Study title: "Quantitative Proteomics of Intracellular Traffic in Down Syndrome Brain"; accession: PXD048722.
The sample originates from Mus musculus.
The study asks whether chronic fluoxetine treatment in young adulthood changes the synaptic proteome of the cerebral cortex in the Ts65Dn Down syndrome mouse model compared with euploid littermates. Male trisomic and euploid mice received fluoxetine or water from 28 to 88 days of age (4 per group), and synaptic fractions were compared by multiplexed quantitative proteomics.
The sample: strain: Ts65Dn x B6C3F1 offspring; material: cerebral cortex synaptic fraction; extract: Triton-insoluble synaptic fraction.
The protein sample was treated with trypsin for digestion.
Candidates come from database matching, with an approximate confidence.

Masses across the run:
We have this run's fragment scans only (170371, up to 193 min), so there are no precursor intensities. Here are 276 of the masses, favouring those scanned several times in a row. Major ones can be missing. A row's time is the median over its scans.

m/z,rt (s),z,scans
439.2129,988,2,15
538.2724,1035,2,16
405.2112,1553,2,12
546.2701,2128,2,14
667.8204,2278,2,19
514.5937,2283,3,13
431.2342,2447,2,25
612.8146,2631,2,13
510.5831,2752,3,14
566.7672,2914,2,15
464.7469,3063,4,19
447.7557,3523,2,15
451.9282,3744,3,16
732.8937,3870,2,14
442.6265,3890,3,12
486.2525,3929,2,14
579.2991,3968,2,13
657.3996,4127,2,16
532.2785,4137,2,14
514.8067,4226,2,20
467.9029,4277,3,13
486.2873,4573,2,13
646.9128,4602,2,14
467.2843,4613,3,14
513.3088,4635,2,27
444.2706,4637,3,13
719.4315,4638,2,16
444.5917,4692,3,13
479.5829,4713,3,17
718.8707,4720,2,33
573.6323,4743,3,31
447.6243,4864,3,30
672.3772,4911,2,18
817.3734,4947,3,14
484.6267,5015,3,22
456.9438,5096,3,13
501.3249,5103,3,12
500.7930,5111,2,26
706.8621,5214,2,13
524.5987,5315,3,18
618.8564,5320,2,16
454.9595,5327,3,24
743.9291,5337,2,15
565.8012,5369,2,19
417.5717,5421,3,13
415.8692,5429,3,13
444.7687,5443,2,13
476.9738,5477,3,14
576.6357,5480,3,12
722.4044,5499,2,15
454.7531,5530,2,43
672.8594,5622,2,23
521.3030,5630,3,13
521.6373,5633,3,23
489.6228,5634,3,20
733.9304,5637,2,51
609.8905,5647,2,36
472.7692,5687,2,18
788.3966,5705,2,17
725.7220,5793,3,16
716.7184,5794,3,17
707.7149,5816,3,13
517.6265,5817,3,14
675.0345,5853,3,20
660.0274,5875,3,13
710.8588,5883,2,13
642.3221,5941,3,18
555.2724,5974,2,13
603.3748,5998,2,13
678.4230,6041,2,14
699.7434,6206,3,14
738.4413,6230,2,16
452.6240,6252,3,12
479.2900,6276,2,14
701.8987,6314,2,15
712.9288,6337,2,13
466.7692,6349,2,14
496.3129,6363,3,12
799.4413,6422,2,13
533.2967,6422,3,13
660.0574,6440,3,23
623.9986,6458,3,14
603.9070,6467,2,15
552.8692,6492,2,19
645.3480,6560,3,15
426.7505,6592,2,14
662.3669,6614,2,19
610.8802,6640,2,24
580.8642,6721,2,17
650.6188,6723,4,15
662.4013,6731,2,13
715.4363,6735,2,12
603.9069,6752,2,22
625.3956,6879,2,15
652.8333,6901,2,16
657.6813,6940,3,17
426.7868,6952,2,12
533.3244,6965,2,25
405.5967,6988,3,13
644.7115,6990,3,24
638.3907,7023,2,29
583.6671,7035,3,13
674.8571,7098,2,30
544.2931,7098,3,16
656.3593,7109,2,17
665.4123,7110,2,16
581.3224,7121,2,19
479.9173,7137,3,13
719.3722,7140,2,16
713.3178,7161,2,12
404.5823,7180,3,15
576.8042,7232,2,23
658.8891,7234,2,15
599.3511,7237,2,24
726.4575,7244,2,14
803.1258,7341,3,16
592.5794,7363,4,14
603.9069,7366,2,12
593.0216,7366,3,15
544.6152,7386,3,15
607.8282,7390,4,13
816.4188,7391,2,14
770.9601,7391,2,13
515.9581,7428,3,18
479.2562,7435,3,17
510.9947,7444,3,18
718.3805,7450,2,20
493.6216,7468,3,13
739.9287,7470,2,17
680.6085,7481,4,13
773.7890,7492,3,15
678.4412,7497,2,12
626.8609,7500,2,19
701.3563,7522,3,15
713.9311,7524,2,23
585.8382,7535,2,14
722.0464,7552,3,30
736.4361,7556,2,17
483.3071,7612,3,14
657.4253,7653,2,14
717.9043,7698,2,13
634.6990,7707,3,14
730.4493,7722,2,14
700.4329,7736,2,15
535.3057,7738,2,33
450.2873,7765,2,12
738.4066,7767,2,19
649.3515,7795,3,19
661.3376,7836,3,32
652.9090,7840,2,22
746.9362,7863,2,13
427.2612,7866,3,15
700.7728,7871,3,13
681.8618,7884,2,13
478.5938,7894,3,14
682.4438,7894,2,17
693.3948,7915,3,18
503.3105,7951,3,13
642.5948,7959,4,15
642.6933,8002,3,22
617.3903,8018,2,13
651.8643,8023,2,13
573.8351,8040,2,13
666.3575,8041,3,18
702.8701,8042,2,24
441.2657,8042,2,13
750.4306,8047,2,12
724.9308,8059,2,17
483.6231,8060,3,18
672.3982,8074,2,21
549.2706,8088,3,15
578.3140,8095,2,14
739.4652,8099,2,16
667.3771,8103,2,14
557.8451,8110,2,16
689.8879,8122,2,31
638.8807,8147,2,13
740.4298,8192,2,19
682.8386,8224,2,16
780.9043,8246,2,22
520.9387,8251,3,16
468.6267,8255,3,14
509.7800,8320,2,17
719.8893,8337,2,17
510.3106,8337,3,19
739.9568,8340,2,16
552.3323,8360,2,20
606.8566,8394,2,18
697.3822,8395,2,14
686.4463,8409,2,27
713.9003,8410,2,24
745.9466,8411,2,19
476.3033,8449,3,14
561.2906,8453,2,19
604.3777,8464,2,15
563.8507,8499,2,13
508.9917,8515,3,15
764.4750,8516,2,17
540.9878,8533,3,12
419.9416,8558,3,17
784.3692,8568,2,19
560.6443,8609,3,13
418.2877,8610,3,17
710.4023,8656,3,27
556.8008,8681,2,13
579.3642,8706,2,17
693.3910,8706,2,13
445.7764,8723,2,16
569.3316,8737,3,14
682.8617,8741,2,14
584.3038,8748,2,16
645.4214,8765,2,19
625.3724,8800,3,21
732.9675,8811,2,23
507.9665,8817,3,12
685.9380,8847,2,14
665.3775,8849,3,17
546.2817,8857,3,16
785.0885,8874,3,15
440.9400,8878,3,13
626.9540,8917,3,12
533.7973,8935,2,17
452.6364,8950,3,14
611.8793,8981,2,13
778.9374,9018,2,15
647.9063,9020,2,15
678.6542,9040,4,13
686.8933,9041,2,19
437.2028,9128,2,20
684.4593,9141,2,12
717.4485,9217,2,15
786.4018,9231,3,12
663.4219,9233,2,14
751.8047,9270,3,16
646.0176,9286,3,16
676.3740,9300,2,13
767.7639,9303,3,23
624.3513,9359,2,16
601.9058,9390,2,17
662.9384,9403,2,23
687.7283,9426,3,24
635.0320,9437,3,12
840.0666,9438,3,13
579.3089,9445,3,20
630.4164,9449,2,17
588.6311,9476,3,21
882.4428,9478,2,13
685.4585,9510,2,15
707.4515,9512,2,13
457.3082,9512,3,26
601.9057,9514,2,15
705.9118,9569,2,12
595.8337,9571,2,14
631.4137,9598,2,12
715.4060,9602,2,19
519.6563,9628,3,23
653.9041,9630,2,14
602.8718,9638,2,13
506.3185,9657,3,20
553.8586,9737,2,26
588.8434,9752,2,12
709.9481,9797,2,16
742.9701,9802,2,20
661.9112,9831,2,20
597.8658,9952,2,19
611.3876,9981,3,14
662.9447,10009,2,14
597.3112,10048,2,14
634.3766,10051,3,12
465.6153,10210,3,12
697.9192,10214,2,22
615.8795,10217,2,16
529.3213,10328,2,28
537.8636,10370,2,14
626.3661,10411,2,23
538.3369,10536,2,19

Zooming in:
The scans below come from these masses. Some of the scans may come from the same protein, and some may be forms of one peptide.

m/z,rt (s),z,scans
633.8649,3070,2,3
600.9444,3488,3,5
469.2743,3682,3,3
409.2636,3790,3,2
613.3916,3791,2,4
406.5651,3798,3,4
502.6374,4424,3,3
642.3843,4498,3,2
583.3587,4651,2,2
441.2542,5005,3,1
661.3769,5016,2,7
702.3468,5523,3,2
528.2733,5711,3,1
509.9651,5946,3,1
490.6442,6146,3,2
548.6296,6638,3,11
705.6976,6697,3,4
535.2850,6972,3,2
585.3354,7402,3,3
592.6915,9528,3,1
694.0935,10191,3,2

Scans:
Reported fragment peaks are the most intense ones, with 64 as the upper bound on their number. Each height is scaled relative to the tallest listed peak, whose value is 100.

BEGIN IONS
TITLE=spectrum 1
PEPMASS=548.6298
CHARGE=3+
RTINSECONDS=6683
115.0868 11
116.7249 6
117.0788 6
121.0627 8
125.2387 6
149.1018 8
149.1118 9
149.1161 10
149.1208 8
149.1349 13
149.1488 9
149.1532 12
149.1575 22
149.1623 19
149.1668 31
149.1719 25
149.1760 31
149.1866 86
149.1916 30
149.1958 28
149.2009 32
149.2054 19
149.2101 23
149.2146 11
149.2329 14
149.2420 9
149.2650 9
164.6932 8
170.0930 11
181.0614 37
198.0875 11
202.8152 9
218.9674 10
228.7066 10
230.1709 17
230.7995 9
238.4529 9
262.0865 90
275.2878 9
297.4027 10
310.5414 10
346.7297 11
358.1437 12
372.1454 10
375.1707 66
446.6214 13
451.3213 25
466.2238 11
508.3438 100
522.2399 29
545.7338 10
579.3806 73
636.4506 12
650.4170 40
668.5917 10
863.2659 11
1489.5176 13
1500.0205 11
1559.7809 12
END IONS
Putative peptide: NM(ox)LFSGTNIAAGK(tmtpro) [0.99]
Protein: Sarcoplasmic/endoplasmic reticulum calcium ATPase 2 (Atp2a2, O55143) (or a close relative)
Labelled peaks: y2+ = 508.34; b2+ = 262.09; y3+ = 579.38; b3+ = 375.17; y4+ = 650.42; b4+ = 522.24; y1+ = 451.32; b3-NH3+ = 358.14; b2-CH4SO+ = 198.09

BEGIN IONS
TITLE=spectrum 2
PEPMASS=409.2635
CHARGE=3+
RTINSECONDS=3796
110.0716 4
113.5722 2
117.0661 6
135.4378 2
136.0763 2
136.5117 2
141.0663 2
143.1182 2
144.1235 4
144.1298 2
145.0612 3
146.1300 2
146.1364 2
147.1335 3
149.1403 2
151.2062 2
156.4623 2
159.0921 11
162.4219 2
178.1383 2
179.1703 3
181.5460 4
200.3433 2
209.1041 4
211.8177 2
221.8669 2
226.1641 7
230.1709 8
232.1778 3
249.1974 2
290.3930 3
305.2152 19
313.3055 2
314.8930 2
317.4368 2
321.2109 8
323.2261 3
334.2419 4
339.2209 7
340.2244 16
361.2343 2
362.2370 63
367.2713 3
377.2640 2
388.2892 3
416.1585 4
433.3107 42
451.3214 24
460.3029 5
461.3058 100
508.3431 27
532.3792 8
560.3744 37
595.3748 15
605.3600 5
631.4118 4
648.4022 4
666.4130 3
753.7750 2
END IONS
Putative peptide: (tmtpro)-GVVASGK(tmtpro) [0.99]
Protein: MAGUK p55 subfamily member 2 (Mpp2, Q9WV34)
Labelled peaks: b2+ = 461.31; b1+ = 362.24; a2+ = 433.31; b3+ = 560.37; y2+ = 508.34; y1+ = 451.32; whole tag = 305.22; y3+ = 595.37; a3+ = 532.38; y1++ = 226.16; int(SG-CO) = 117.07; b4+ = 631.41; y4-H2O+ = 648.40; a1+ = 334.24; y4+ = 666.41; int(SG) = 145.06

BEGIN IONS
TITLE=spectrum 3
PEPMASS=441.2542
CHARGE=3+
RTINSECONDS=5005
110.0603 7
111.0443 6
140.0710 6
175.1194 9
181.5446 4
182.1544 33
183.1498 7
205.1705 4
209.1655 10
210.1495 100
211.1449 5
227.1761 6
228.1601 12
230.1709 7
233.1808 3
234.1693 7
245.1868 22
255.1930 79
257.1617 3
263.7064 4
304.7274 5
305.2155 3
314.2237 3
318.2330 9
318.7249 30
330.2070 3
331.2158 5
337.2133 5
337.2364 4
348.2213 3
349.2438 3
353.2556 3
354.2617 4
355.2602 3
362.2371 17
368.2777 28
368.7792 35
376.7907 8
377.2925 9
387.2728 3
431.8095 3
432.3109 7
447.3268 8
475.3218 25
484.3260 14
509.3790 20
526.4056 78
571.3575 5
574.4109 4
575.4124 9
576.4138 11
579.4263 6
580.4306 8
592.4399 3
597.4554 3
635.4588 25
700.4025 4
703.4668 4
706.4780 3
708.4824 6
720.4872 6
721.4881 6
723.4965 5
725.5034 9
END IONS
Putative peptide: (tmtpro)-GIM(ox)ESPIVR [0.90]
Protein: MAGUK p55 subfamily member 2 (Mpp2, Q9WV34)
Labelled peaks: b2+ = 475.32; b1+ = 362.24; y4+ = 484.33; y1+ = 175.12; a2+ = 447.33; y5+ = 571.36; y6+ = 700.40; whole tag = 305.22; y3+ = 387.27; y2-NH3+ = 257.16

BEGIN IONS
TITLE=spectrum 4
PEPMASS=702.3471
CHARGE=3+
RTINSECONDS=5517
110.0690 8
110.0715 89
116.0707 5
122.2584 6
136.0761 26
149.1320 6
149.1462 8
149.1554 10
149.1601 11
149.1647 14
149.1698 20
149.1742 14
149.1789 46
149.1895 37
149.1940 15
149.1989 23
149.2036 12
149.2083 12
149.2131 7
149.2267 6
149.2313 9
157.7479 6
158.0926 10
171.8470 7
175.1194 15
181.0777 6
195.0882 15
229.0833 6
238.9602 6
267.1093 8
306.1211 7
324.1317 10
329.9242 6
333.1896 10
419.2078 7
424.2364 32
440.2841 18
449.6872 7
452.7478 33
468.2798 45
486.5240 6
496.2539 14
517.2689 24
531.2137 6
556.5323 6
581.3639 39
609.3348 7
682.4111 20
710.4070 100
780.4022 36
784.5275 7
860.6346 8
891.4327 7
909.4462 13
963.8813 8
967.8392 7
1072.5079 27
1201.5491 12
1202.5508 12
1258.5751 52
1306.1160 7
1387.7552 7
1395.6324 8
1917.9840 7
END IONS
Putative peptide: (tmtpro)-YLEHGEYEGNLYGTR [0.99]
Protein: MAGUK p55 subfamily member 2 (Mpp2, Q9WV34)
Labelled peaks: b3+ = 710.41; imm H = 110.07; y11+ = 1258.58; b1+ = 468.28; b2+ = 581.36; y7+ = 780.40; b5++ = 452.75; b4++ = 424.24; y9+ = 1072.51; imm Y = 136.08; b6++ = 517.27; a3+ = 682.41; a1+ = 440.28; int(HG) = 195.09; y1+ = 175.12; y4+ = 496.25; y8+ = 909.45; y10+ 13C = 1202.55; y10+ = 1201.55; int(EHG) = 324.13; y3+ = 333.19; y1-NH3+ = 158.09; y12+ = 1395.63; int(EH) = 267.11; int(EHG-H2O) = 306.12; y8-H2O+ = 891.43; y5+ = 609.33

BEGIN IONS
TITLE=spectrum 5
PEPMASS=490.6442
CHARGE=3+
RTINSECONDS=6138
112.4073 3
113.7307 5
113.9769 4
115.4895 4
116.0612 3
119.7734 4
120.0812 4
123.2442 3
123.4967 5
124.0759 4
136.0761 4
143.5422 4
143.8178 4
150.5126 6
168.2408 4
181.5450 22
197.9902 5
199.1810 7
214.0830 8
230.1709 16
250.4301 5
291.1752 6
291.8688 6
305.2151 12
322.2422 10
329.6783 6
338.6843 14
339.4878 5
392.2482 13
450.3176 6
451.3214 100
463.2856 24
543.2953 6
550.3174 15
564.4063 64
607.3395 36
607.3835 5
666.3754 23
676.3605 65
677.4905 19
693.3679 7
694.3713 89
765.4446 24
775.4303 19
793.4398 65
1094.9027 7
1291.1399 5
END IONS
Putative peptide: (tmtpro)-SASGSVILK(tmtpro) [0.99]
Protein: MAGUK p55 subfamily member 2 (Mpp2, Q9WV34)
Labelled peaks: y1+ = 451.32; b5+ = 694.37; b6+ = 793.44; b5-H2O+ = 676.36; y2+ = 564.41; b4+ = 607.34; b2+ = 463.29; a6+ = 765.44; a5+ = 666.38; y3+ = 677.49; b6-H2O+ = 775.43; b3+ = 550.32; b1+ = 392.25; whole tag = 305.22

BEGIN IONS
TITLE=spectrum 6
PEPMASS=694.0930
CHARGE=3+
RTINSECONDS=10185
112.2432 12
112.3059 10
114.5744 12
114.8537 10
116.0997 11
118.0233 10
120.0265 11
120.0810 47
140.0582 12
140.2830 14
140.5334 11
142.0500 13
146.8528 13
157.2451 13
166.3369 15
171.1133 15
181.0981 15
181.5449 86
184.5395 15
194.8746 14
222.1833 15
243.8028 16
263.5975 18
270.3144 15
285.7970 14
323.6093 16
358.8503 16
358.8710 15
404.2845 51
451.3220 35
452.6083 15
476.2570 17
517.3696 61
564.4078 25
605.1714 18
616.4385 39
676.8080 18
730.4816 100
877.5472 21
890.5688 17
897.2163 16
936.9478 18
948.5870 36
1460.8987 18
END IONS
Putative peptide: (tmtpro)-VIVNFAPTIQEIK(tmtpro) [0.99]
Protein: Neuronal growth regulator 1 (Negr1, Q80Z24)
Labelled peaks: b4+ = 730.48; b2+ = 517.37; b1+ = 404.28; imm F = 120.08; b3+ = 616.44; b6+ = 948.59; y1+ = 451.32; y2+ = 564.41; b5+ = 877.55

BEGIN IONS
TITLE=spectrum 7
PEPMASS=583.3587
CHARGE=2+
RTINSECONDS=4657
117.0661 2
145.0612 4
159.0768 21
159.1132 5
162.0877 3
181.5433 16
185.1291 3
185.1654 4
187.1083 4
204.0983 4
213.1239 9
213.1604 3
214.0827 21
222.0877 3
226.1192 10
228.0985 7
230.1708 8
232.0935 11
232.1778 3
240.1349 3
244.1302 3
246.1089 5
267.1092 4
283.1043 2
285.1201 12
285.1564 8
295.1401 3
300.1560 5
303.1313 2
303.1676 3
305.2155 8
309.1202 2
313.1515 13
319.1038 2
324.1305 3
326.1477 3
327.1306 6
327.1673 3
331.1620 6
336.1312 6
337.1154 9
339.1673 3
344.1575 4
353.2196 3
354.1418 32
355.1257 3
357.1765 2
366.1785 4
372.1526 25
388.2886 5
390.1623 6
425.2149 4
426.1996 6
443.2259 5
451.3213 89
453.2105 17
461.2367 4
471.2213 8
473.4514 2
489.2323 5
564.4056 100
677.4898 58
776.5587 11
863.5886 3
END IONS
Against scan 5, this peptide measures about 304.21 Da lighter. The peaks in common include scan 5's y1+, y2+ and y3+. Shifted by that mass: that scan's b2+ to 159.08, b3+ to 246.11, b4+ to 303.13, b5+ to 390.16, b6+ to 489.23.
Putative peptide: SASGSVILK(tmtpro) [0.99]
Protein: MAGUK p55 subfamily member 2 (Mpp2, Q9WV34)
Labelled peaks: y2+ = 564.41; y1+ = 451.32; y3+ = 677.49; b5-H2O+ = 372.15; b2+ = 159.08; int(SGS-H2O) = 214.08; b4-H2O+ = 285.12; int(SGS) = 232.09; y4+ = 776.56; int(GSV-H2O) = 226.12; b6-H2O+ = 471.22; whole tag = 305.22; b3-H2O+ = 228.10; b5+ = 390.16; int(SGSV) = 331.16; b3+ = 246.11; b6+ = 489.23; int(SV-CO) = 159.11; int(SG) = 145.06; int(SV) = 187.11; int(VI-CO) = 185.17; a6+ = 461.24; int(VI) = 213.16; y5+ = 863.59; int(GSV) = 244.13; int(SG-CO) = 117.07; b4+ = 303.13

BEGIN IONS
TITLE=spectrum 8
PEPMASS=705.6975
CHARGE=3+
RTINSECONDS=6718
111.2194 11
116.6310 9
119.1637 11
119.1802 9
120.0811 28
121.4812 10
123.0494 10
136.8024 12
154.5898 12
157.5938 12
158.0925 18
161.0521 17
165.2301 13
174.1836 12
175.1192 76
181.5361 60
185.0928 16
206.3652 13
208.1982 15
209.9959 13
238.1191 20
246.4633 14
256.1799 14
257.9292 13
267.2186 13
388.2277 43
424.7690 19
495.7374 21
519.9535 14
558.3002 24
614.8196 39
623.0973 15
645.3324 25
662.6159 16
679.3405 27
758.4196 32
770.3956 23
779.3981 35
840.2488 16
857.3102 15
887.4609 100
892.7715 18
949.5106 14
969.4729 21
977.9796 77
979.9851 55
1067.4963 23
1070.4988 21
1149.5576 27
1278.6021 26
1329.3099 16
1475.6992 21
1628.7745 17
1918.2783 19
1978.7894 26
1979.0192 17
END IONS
Putative peptide: (tmtpro)-AFTGREFDELSPSAQR [0.90]
Protein: Sarcoplasmic/endoplasmic reticulum calcium ATPase 2 (Atp2a2, O55143)
Labelled peaks: y8+ = 887.46; y1+ = 175.12; b8++ = 614.82; b11++ = 779.40; y7+ = 758.42; imm F = 120.08; y10+ = 1149.56; b9++ = 679.34; y11+ = 1278.60; y6+ = 645.33; y5+ = 558.30; b11-H2O++ = 770.40; y1-NH3+ = 158.09; b6-NH3+ = 949.51

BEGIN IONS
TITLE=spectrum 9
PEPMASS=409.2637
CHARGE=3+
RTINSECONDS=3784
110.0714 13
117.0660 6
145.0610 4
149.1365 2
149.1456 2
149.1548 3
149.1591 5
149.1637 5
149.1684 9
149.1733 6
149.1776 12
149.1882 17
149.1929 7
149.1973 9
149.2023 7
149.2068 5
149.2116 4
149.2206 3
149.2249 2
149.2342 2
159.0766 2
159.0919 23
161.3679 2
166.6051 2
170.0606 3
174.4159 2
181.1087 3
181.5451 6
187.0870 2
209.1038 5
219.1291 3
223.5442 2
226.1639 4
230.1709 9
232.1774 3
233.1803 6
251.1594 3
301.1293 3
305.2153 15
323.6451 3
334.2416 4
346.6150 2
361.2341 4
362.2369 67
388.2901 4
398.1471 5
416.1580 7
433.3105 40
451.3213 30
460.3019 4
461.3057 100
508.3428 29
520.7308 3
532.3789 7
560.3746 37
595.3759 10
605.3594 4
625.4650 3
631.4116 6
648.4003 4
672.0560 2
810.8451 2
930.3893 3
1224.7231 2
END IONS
The same precursor as scan 2 and at about the same time. Recurring here: that scan's b1+, b2+, b3+, b4+, y1+, y1++, y2+ and y3+.
Putative peptide: (tmtpro)-GVVASGK(tmtpro) [0.95]
Protein: MAGUK p55 subfamily member 2 (Mpp2, Q9WV34)
Labelled peaks: b2+ = 461.31; b1+ = 362.24; a2+ = 433.31; b3+ = 560.37; y1+ = 451.32; y2+ = 508.34; whole tag = 305.22; y3+ = 595.38; a3+ = 532.38; b4+ = 631.41; int(SG-CO) = 117.07; y1++ = 226.16; a1+ = 334.24; int(SG) = 145.06; y4-H2O+ = 648.40; int(AS) = 159.08

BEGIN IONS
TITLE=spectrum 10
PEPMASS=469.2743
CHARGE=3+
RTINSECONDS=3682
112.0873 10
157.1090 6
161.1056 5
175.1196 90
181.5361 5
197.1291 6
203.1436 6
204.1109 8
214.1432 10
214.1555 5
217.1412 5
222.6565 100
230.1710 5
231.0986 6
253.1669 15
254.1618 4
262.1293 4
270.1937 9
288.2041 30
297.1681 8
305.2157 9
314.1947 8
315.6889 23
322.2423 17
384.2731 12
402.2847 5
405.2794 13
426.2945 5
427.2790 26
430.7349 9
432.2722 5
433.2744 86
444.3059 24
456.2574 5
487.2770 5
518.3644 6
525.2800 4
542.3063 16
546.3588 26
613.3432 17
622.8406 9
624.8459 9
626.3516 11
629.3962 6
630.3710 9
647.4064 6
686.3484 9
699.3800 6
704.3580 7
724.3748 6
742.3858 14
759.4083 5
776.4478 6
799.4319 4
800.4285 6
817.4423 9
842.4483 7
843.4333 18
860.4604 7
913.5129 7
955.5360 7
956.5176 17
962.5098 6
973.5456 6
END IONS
Putative peptide: (tmtpro)-QLTEADLRR [0.99]
Protein: MAGUK p55 subfamily member 2 (Mpp2, Q9WV34)
Labelled peaks: y3++ = 222.66; y1+ = 175.12; b1+ = 433.27; b2+ = 546.36; y3-NH3+ = 427.28; y3+ = 444.31; y5++ = 315.69; y7-NH3+ = 843.43; y5-NH3+ = 613.34; y8-NH3+ = 956.52; y4-NH3+ = 542.31; y6-NH3+ = 742.39; a1+ = 405.28; y3-NH3++ = 214.14; imm R-NH3 = 112.09; int(LR) = 270.19; y5+ = 630.37; y7++ = 430.73; whole tag = 305.22; y2-NH3+ = 314.19; y7+ = 860.46; y7-H2O+ = 842.45; y8-H2O+ = 955.54; y8+ = 973.55; b3+ = 647.41; a2+ = 518.36; b3-H2O+ = 629.40; y1-H2O+ = 157.11; int(TE) = 231.10; b6+ = 962.51; b4+ = 776.45; int(ADLR) = 456.26; y3-H2O+ = 426.29; y6+ = 759.41; y8++ = 487.28

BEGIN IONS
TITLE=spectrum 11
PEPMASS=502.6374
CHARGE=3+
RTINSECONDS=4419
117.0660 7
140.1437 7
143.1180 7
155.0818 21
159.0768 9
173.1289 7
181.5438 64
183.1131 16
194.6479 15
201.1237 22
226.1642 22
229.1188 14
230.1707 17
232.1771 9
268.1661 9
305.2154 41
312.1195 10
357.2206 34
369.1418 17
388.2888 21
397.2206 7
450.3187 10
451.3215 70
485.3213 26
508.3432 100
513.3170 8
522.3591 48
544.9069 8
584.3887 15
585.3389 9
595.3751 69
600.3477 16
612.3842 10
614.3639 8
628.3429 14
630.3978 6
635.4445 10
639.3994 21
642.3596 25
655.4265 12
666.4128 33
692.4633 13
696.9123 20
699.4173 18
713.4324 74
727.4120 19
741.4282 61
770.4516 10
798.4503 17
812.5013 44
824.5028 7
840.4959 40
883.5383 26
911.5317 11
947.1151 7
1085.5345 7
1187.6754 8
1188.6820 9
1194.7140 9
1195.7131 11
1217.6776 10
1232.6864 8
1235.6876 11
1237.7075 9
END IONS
Compared with scan 9, this peptide measures about 280.12 Da heavier. Shared peaks include that scan's y1+, y1++, y2+ and y3+. Moved by the same mass: that scan's b1+ to 642.36 (b6+ here), b2+ to 741.43 (b7+ here), b3+ to 840.50 (b8+ here), b4+ to 911.53 (b9+ here).
Putative peptide: IDSIRGVVASGK(tmtpro) [0.99]
Protein: MAGUK p55 subfamily member 2 (Mpp2, Q9WV34)
Labelled peaks: y2+ = 508.34; a7+ = 713.43; y1+ = 451.32; y3+ = 595.38; b7+ = 741.43; a8+ = 812.50; whole tag = 305.22; b8+ = 840.50; y4+ = 666.41; a9+ = 883.54; b6+ = 642.36; y1++ = 226.16; a2+ = 201.12; y10++ = 639.40; y11++ = 696.91; b2+ = 229.12; b9+ = 911.53; b5+ = 585.34; a6+ = 614.36; y10-H2O++ = 630.40

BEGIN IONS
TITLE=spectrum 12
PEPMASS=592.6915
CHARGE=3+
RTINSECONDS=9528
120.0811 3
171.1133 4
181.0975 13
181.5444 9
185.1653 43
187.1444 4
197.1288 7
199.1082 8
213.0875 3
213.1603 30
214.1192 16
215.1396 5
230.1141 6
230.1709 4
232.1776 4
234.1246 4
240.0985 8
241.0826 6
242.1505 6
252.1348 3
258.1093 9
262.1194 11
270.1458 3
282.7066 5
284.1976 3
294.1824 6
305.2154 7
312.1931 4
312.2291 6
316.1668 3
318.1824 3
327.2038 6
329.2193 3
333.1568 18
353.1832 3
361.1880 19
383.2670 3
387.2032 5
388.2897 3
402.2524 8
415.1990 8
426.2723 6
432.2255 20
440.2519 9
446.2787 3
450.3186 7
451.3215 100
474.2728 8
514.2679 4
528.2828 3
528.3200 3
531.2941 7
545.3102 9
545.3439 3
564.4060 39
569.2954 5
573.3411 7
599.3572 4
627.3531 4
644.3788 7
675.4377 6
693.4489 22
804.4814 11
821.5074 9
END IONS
Against scan 6, the neutral mass is about 304.20 Da lighter. Shared peaks include scan 6's y1+ and y2+. Shifted by that mass: scan 6's b2+ to 213.16, b3+ to 312.23, b4+ to 426.27, b5+ to 573.34, b6+ to 644.38.
Putative peptide: VIVNFAPTIQEIK(tmtpro) [0.99]
Protein: Neuronal growth regulator 1 (Negr1, Q80Z24)
Labelled peaks: y1+ = 451.32; a2+ = 185.17; y2+ = 564.41; b2+ = 213.16; y3+ = 693.45; int(VNFA) = 432.23; int(VNF) = 361.19; int(NFA) = 333.16; int(VN) = 214.12; int(PT-H2O) = 181.10; y4-NH3+ = 804.48; int(NF) = 262.12; y4+ = 821.51; int(PTIQ) = 440.25; int(QE) = 258.11; y4-H2O++ = 402.25; int(IVNF) = 474.27; int(PT) = 199.11; int(QE-H2O) = 240.10; b6+ = 644.38; b5+ = 573.34; int(TI-H2O) = 197.13; whole tag = 305.22; int(PTI-H2O) = 294.18; int(IQ) = 242.15; b3+ = 312.23; y3-H2O+ = 675.44; int(QE-CO) = 230.11; b4+ = 426.27; int(IVN) = 327.20; int(PTIQE) = 569.30; int(TI) = 215.14; y2++ = 282.71; int(TI-CO) = 187.14; int(PT-CO) = 171.11; b6-NH3+ = 627.35; int(NF-CO) = 234.12; int(PTI) = 312.19; imm F = 120.08; int(APT-H2O) = 252.13; int(APT) = 270.15; int(FAP) = 316.17; a5+ = 545.34

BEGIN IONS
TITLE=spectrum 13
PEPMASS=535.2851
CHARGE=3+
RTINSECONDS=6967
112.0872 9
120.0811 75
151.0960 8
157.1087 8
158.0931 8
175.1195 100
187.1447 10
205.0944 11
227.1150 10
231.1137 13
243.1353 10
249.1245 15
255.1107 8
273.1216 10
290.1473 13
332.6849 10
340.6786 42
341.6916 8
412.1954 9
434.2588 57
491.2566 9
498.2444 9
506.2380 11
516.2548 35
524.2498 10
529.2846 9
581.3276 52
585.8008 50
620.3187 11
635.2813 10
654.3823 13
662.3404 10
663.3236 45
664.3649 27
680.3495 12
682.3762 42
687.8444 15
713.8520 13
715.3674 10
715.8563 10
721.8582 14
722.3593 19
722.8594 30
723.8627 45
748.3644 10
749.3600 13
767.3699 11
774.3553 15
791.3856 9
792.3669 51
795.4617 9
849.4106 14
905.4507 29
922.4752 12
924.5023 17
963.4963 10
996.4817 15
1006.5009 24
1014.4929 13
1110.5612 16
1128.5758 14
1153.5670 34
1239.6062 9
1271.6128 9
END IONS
Putative peptide: (tmtpro)-EFTLEFSRDR [0.99]
Protein: Sarcoplasmic/endoplasmic reticulum calcium ATPase 2 (Atp2a2, O55143) (or a close relative)
Labelled peaks: y1+ = 175.12; imm F = 120.08; b1+ = 434.26; b2+ = 581.33; y6-NH3+ = 792.37; y9++ = 585.80; y5-NH3+ = 663.32; y5++ = 340.68; b3+ = 682.38; y4-NH3+ = 516.25; y9-NH3+ = 1153.57; y7-NH3+ = 905.45; b3-H2O+ = 664.36; y8-NH3+ = 1006.50; b5+ = 924.50; int(FT) = 249.12; y2+ = 290.15; a3+ = 654.38; int(FT-H2O) = 231.11; y7+ = 922.48; y5+ = 680.35; int(FSRD) = 506.24; y5-H2O+ = 662.34; int(LE) = 243.14; b9++ = 715.37; y2-NH3+ = 273.12; imm R-NH3 = 112.09; parent-H2O+++ = 529.28; b4+ = 795.46; y6-H2O+ = 791.39; y1-H2O+ = 157.11; y1-NH3+ = 158.09

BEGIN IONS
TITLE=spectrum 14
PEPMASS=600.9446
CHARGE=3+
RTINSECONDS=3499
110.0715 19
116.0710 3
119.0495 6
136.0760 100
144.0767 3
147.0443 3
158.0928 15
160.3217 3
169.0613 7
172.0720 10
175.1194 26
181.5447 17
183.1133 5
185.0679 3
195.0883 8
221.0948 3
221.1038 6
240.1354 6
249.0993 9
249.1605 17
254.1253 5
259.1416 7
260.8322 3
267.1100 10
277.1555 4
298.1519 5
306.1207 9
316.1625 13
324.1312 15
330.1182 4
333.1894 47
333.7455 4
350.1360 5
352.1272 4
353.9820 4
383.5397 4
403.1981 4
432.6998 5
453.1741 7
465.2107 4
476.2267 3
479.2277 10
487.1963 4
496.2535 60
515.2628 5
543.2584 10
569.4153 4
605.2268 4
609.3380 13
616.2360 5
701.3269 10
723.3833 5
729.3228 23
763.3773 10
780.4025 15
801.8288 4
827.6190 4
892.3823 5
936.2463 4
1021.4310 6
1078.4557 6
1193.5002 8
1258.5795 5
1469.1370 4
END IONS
Relative to scan 4, the neutral mass is about 304.21 Da lighter. The peaks in common include scan 4's y1+, y3+, y4+, y5+, y7+ and y11+. Moved by the same mass: scan 4's b2+ to 277.16.
Putative peptide: YLEHGEYEGNLYGTR [0.99]
Protein: MAGUK p55 subfamily member 2 (Mpp2, Q9WV34)
Labelled peaks: imm Y = 136.08; y4+ = 496.25; y3+ = 333.19; y1+ = 175.12; b6+ = 729.32; imm H = 110.07; a2+ = 249.16; y1-NH3+ = 158.09; int(EHG) = 324.13; y7+ = 780.40; y5+ = 609.34; y3-NH3+ = 316.16; int(GN) = 172.07; y7-NH3+ = 763.38; b4+ = 543.26; a6+ = 701.33; int(EH) = 267.11; y4-NH3+ = 479.23; int(EHG-H2O) = 306.12; int(EH-H2O) = 249.10; int(HG) = 195.09; int(EHGE) = 453.17; b8+ = 1021.43; b9+ = 1078.46; a4+ = 515.26; y11+ = 1258.58; b7+ = 892.38; int(GEY) = 350.14; y6+ = 723.38; int(HGEY) = 487.20; b2+ = 277.16; int(YG) = 221.09; int(GN-CO) = 144.08

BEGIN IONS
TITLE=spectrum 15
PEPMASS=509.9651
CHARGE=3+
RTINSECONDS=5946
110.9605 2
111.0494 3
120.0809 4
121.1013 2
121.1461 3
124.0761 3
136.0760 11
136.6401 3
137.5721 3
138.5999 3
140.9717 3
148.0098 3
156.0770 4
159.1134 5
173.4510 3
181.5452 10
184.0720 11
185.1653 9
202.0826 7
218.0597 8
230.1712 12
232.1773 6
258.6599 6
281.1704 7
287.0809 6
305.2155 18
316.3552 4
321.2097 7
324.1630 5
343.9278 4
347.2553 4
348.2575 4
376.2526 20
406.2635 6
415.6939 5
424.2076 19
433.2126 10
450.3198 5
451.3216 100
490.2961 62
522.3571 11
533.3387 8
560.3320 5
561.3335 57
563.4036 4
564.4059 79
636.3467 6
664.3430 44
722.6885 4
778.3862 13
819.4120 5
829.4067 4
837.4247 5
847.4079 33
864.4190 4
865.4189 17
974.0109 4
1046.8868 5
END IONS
Putative peptide: (tmtpro)-ANACNSVIK(tmtpro) [0.99]
Protein: Sarcoplasmic/endoplasmic reticulum calcium ATPase 2 (Atp2a2, O55143)
Labelled peaks: y1+ = 451.32; y2+ = 564.41; b2+ = 490.30; b3+ = 561.33; b4+ = 664.34; b6-H2O+ = 847.41; b1+ = 376.25; whole tag = 305.22; b6+ = 865.42; b5+ = 778.39; int(NS-H2O) = 184.07; a3+ = 533.34; int(CN) = 218.06; int(NS) = 202.08; a4+ = 636.35; a6+ = 837.42; a1+ = 348.26

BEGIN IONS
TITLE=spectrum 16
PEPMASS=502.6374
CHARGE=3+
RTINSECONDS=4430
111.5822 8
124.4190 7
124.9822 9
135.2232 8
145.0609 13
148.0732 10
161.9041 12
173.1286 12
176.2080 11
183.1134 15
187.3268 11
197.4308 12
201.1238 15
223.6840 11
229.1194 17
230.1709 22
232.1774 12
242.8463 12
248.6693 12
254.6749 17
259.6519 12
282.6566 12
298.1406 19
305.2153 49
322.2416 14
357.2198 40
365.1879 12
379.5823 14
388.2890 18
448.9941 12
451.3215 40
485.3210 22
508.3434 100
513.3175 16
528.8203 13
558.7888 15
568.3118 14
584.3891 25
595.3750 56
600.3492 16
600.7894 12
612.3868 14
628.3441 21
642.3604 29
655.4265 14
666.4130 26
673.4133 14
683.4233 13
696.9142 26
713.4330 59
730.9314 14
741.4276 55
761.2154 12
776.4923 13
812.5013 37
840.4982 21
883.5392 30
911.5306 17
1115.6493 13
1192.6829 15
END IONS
Same precursor as scan 11 and at about the same time. The peaks in common include scan 11's b7+, b8+, b9+, y1+, y2+, y3+, y4+ and y11++.
Putative peptide: IDSIRGVVASGK(tmtpro) [0.99]
Protein: MAGUK p55 subfamily member 2 (Mpp2, Q9WV34)
Labelled peaks: y2+ = 508.34; a7+ = 713.43; y3+ = 595.38; b7+ = 741.43; whole tag = 305.22; y1+ = 451.32; a8+ = 812.50; a9+ = 883.54; b6+ = 642.36; y11++ = 696.91; y4+ = 666.41; b8+ = 840.50; b3-H2O+ = 298.14; b2+ = 229.12; y2++ = 254.67; b9+ = 911.53; a2+ = 201.12; b5-NH3+ = 568.31

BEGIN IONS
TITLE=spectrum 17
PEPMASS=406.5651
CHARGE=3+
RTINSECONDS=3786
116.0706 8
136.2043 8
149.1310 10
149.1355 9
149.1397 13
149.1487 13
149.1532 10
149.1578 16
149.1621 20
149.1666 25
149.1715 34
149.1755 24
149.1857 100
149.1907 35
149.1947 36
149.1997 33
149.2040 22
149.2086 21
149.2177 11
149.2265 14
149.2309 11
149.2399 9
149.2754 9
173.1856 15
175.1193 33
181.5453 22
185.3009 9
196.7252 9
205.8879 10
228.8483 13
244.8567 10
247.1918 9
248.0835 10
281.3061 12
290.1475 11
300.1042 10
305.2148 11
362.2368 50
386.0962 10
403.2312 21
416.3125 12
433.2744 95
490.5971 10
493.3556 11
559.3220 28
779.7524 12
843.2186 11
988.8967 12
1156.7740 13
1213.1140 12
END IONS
Putative peptide: (tmtpro)-GAPEGVIDR [0.99]
Protein: Sarcoplasmic/endoplasmic reticulum calcium ATPase 2 (Atp2a2, O55143) (or a close relative)
Labelled peaks: b2+ = 433.27; b1+ = 362.24; y1+ = 175.12; y5+ = 559.32; y3+ = 403.23; y2+ = 290.15; whole tag = 305.21

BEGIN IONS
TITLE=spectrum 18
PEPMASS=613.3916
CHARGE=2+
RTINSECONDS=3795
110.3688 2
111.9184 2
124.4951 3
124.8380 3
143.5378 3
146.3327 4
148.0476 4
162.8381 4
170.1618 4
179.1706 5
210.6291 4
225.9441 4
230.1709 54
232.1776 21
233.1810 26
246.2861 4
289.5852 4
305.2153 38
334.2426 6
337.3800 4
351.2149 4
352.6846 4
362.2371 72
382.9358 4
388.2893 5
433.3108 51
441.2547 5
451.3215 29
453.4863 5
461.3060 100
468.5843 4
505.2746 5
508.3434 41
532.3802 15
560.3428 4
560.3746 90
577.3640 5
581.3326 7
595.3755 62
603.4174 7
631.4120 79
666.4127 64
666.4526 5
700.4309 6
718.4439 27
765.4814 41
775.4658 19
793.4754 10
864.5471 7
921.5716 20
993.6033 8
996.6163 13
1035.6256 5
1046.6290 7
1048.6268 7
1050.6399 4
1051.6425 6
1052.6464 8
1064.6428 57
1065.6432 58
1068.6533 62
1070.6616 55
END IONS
The same neutral mass as scan 2, at another charge and at about the same time. Shared peaks include that scan's b1+, b2+, b3+, b4+, y1+, y2+, y3+ and y4+.
Putative peptide: (tmtpro)-GVVASGK(tmtpro) [0.99]
Protein: MAGUK p55 subfamily member 2 (Mpp2, Q9WV34)
Labelled peaks: b2+ = 461.31; b3+ = 560.37; b4+ = 631.41; b1+ = 362.24; y4+ = 666.41; y3+ = 595.38; a2+ = 433.31; y2+ = 508.34; y5+ = 765.48; whole tag = 305.22; y1+ = 451.32; b5+ = 718.44; b6+ = 775.47; a3+ = 532.38; y6+ = 864.55; a4+ = 603.42; a1+ = 334.24; b5-H2O+ = 700.43; y3-H2O+ = 577.36

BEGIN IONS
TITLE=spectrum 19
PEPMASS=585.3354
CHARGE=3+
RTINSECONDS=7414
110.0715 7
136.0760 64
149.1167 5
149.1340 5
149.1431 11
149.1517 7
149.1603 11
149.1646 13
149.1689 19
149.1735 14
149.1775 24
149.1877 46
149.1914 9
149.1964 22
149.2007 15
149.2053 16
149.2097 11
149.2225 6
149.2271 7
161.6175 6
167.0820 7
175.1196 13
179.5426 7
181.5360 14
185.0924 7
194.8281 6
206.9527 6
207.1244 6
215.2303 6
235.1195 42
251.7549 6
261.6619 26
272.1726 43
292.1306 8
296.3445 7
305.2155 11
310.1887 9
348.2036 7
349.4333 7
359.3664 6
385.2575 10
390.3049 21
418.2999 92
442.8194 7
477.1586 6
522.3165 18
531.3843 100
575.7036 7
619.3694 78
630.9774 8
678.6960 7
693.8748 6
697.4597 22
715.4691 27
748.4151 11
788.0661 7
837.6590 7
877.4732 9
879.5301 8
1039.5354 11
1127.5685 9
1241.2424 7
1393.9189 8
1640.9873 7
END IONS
Putative peptide: (tmtpro)-ILPSYQEPHLPR [0.99]
Protein: MAGUK p55 subfamily member 2 (Mpp2, Q9WV34)
Labelled peaks: b2+ = 531.38; b1+ = 418.30; y5+ = 619.37; imm Y = 136.08; y2+ = 272.17; int(PH) = 235.12; b4+ = 715.47; y4++ = 261.66; b4-H2O+ = 697.46; a1+ = 390.30; y4+ = 522.32; y1+ = 175.12; whole tag = 305.22; y6+ = 748.42; y8+ = 1039.54; y3+ = 385.26; y5++ = 310.19; int(YQ) = 292.13; imm H = 110.07; int(PHL) = 348.20; int(PS-H2O) = 167.08; int(PS) = 185.09; int(PH-CO) = 207.12

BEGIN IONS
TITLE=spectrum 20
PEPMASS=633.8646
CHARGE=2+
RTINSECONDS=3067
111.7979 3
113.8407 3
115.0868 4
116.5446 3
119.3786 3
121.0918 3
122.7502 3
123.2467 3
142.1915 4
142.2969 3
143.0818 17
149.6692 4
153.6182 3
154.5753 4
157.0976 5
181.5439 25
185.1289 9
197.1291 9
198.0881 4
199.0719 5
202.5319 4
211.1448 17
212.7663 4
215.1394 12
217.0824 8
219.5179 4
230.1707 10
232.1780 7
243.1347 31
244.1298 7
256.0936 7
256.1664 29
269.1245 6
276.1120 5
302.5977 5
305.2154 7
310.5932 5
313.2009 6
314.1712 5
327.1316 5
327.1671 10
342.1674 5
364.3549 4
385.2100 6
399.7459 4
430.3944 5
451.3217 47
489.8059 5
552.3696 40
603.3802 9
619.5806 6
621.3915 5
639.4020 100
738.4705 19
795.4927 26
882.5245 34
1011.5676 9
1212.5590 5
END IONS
Putative peptide: AALESGVSTK(tmtpro) [0.99]
Protein: MAGUK p55 subfamily member 2 (Mpp2, Q9WV34)
Labelled peaks: y3+ = 639.40; y1+ = 451.32; y2+ = 552.37; y6+ = 882.52; int(LE) = 243.13; b3+ = 256.17; y5+ = 795.49; y4+ = 738.47; b2+ = 143.08; int(LE-CO) = 215.14; int(AL) = 185.13; y7+ = 1011.57; int(ES) = 217.08; int(SGV) = 244.13; whole tag = 305.22; b4+ = 385.21; int(ALE) = 314.17; y3-H2O+ = 621.39; int(ES-H2O) = 199.07; int(GV) = 157.10; a2+ = 115.09

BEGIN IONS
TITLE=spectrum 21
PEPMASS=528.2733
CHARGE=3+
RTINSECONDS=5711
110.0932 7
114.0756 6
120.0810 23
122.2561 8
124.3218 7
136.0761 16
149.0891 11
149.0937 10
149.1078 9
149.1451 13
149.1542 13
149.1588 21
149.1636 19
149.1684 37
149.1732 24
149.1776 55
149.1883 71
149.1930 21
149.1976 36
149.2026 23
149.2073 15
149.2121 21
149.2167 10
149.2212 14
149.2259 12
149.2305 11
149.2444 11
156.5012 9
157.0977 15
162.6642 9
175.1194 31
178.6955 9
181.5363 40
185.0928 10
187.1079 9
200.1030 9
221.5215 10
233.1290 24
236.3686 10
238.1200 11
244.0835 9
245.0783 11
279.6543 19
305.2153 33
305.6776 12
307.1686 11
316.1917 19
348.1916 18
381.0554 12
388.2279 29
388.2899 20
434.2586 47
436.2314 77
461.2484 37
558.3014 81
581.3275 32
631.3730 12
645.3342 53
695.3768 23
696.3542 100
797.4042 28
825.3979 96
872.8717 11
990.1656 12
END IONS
Against scan 8, this peptide measures about 532.27 Da lighter. Shared peaks include scan 8's y1+, y5+ and y6+.
Putative peptide: (tmtpro)-EFDELSPSAQR [0.99]
Protein: Sarcoplasmic/endoplasmic reticulum calcium ATPase 2 (Atp2a2, O55143)
Labelled peaks: b3+ = 696.35; b4+ = 825.40; y5+ = 558.30; y6+ = 645.33; b1+ = 434.26; y4+ = 461.25; whole tag = 305.22; b2+ = 581.33; y1+ = 175.12; a4+ = 797.40; imm F = 120.08; y5++ = 279.65

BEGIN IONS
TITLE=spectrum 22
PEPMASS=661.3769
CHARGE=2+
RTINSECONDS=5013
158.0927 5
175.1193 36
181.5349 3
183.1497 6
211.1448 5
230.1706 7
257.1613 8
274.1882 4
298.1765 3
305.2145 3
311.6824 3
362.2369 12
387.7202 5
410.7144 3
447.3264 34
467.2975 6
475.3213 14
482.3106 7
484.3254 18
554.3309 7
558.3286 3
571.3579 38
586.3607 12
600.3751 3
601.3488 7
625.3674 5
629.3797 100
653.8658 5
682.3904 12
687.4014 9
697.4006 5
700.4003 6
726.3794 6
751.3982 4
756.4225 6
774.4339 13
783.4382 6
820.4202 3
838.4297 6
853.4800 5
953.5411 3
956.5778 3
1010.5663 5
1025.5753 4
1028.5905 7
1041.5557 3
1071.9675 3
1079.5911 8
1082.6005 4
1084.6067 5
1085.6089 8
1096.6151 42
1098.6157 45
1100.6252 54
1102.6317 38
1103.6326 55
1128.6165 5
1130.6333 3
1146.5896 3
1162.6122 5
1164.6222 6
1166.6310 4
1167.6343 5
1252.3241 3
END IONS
Same neutral mass as scan 3, in a different charge state and at about the same time. The peaks in common include that scan's b1+, b2+, y1+, y4+, y5+ and y6+.
Putative peptide: (tmtpro)-GIM(ox)ESPIVR [0.99]
Protein: MAGUK p55 subfamily member 2 (Mpp2, Q9WV34)
Labelled peaks: parent-CH4SO++ = 629.38; y5+ = 571.36; y1+ = 175.12; a2+ = 447.33; y4+ = 484.33; b2+ = 475.32; b5-CH4SO+ = 774.43; b1+ = 362.24; y6-H2O+ = 682.39; b4-CH4SO+ = 687.40; y2-NH3+ = 257.16; y5-NH3+ = 554.33; y4-NH3+ = 467.30; y6+ = 700.40; b5+ = 838.43; y7-CH4SO+ = 783.44; y1-NH3+ = 158.09; y2+ = 274.19; b4+ = 751.40; b5-H2O+ = 820.42; whole tag = 305.21; int(SPI) = 298.18

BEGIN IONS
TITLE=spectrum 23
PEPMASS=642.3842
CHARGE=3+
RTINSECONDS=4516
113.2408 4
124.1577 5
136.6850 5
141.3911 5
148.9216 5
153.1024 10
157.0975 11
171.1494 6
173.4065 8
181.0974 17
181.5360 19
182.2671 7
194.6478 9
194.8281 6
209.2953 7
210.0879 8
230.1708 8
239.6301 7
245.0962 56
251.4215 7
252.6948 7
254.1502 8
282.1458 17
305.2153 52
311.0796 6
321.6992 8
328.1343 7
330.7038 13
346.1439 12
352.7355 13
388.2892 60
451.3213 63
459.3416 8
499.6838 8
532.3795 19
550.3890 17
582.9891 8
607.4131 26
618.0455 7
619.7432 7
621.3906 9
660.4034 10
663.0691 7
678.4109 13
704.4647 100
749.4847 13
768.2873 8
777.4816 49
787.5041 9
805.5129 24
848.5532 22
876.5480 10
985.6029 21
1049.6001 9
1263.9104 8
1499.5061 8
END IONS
Putative peptide: VGSTK(tmtpro)VPM(ox)TPGVK(tmtpro) [0.98]
Protein: Sarcoplasmic/endoplasmic reticulum calcium ATPase 2 (Atp2a2, O55143)
Labelled peaks: y4+ = 704.46; y1+ = 451.32; whole tag = 305.22; b5+ = 777.48; y3+ = 607.41; y5+ = 805.51; a6+ = 848.55; y7-CH4SO+ = 985.60; y2-H2O+ = 532.38; y2+ = 550.39; a5+ = 749.48; y4++ = 352.74; int(GSTK(tmtpro)) = 678.41; int(PM(ox)T) = 346.14; b2+ = 157.10; b6+ = 876.55; y5-H2O+ = 787.50; y7+ = 1049.60; int(STK(tmtpro)) = 621.39; int(PGV) = 254.15; int(PM(ox)T-H2O) = 328.13

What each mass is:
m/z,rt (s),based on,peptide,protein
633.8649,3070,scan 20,AALESGVSTK(tmtpro),Mpp2
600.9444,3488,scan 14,YLEHGEYEGNLYGTR,Mpp2
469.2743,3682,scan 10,(tmtpro)-QLTEADLRR,Mpp2
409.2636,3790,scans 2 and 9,(tmtpro)-GVVASGK(tmtpro),Mpp2
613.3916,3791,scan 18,(tmtpro)-GVVASGK(tmtpro),Mpp2
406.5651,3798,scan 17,(tmtpro)-GAPEGVIDR,Atp2a2 (or a close relative)
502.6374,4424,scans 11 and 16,IDSIRGVVASGK(tmtpro),Mpp2
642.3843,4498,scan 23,VGSTK(tmtpro)VPM(ox)TPGVK(tmtpro),Atp2a2
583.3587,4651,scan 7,SASGSVILK(tmtpro),Mpp2
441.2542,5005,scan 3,(tmtpro)-GIM(ox)ESPIVR,Mpp2
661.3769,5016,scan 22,(tmtpro)-GIM(ox)ESPIVR,Mpp2
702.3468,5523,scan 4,(tmtpro)-YLEHGEYEGNLYGTR,Mpp2
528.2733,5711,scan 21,(tmtpro)-EFDELSPSAQR,Atp2a2
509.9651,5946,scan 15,(tmtpro)-ANACNSVIK(tmtpro),Atp2a2
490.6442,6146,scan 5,(tmtpro)-SASGSVILK(tmtpro),Mpp2
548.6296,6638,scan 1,NM(ox)LFSGTNIAAGK(tmtpro),Atp2a2 (or a close relative)
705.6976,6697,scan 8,(tmtpro)-AFTGREFDELSPSAQR,Atp2a2
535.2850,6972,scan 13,(tmtpro)-EFTLEFSRDR,Atp2a2 (or a close relative)
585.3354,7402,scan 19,(tmtpro)-ILPSYQEPHLPR,Mpp2
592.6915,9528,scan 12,VIVNFAPTIQEIK(tmtpro),Negr1
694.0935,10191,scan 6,(tmtpro)-VIVNFAPTIQEIK(tmtpro),Negr1

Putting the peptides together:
- Scans 1, 8, 13, 15, 17, 21 and 23: 7 peptides of Sarcoplasmic/endoplasmic reticulum calcium ATPase 2 (Atp2a2, O55143). These scans cover residues 206-218, 468-476, 482-491, 515-523, 529-541 and 651-666 of its 1044 residues. 3 of the peptides could also come from a close relative.
- Scans 2, 3, 4, 5, 7, 9, 10, 11, 14, 16, 18, 19, 20 and 22: 8 peptides of MAGUK p55 subfamily member 2 (Mpp2, Q9WV34). These scans cover residues 38-46, 206-226, 416-442 and 482-500 of its 552 residues.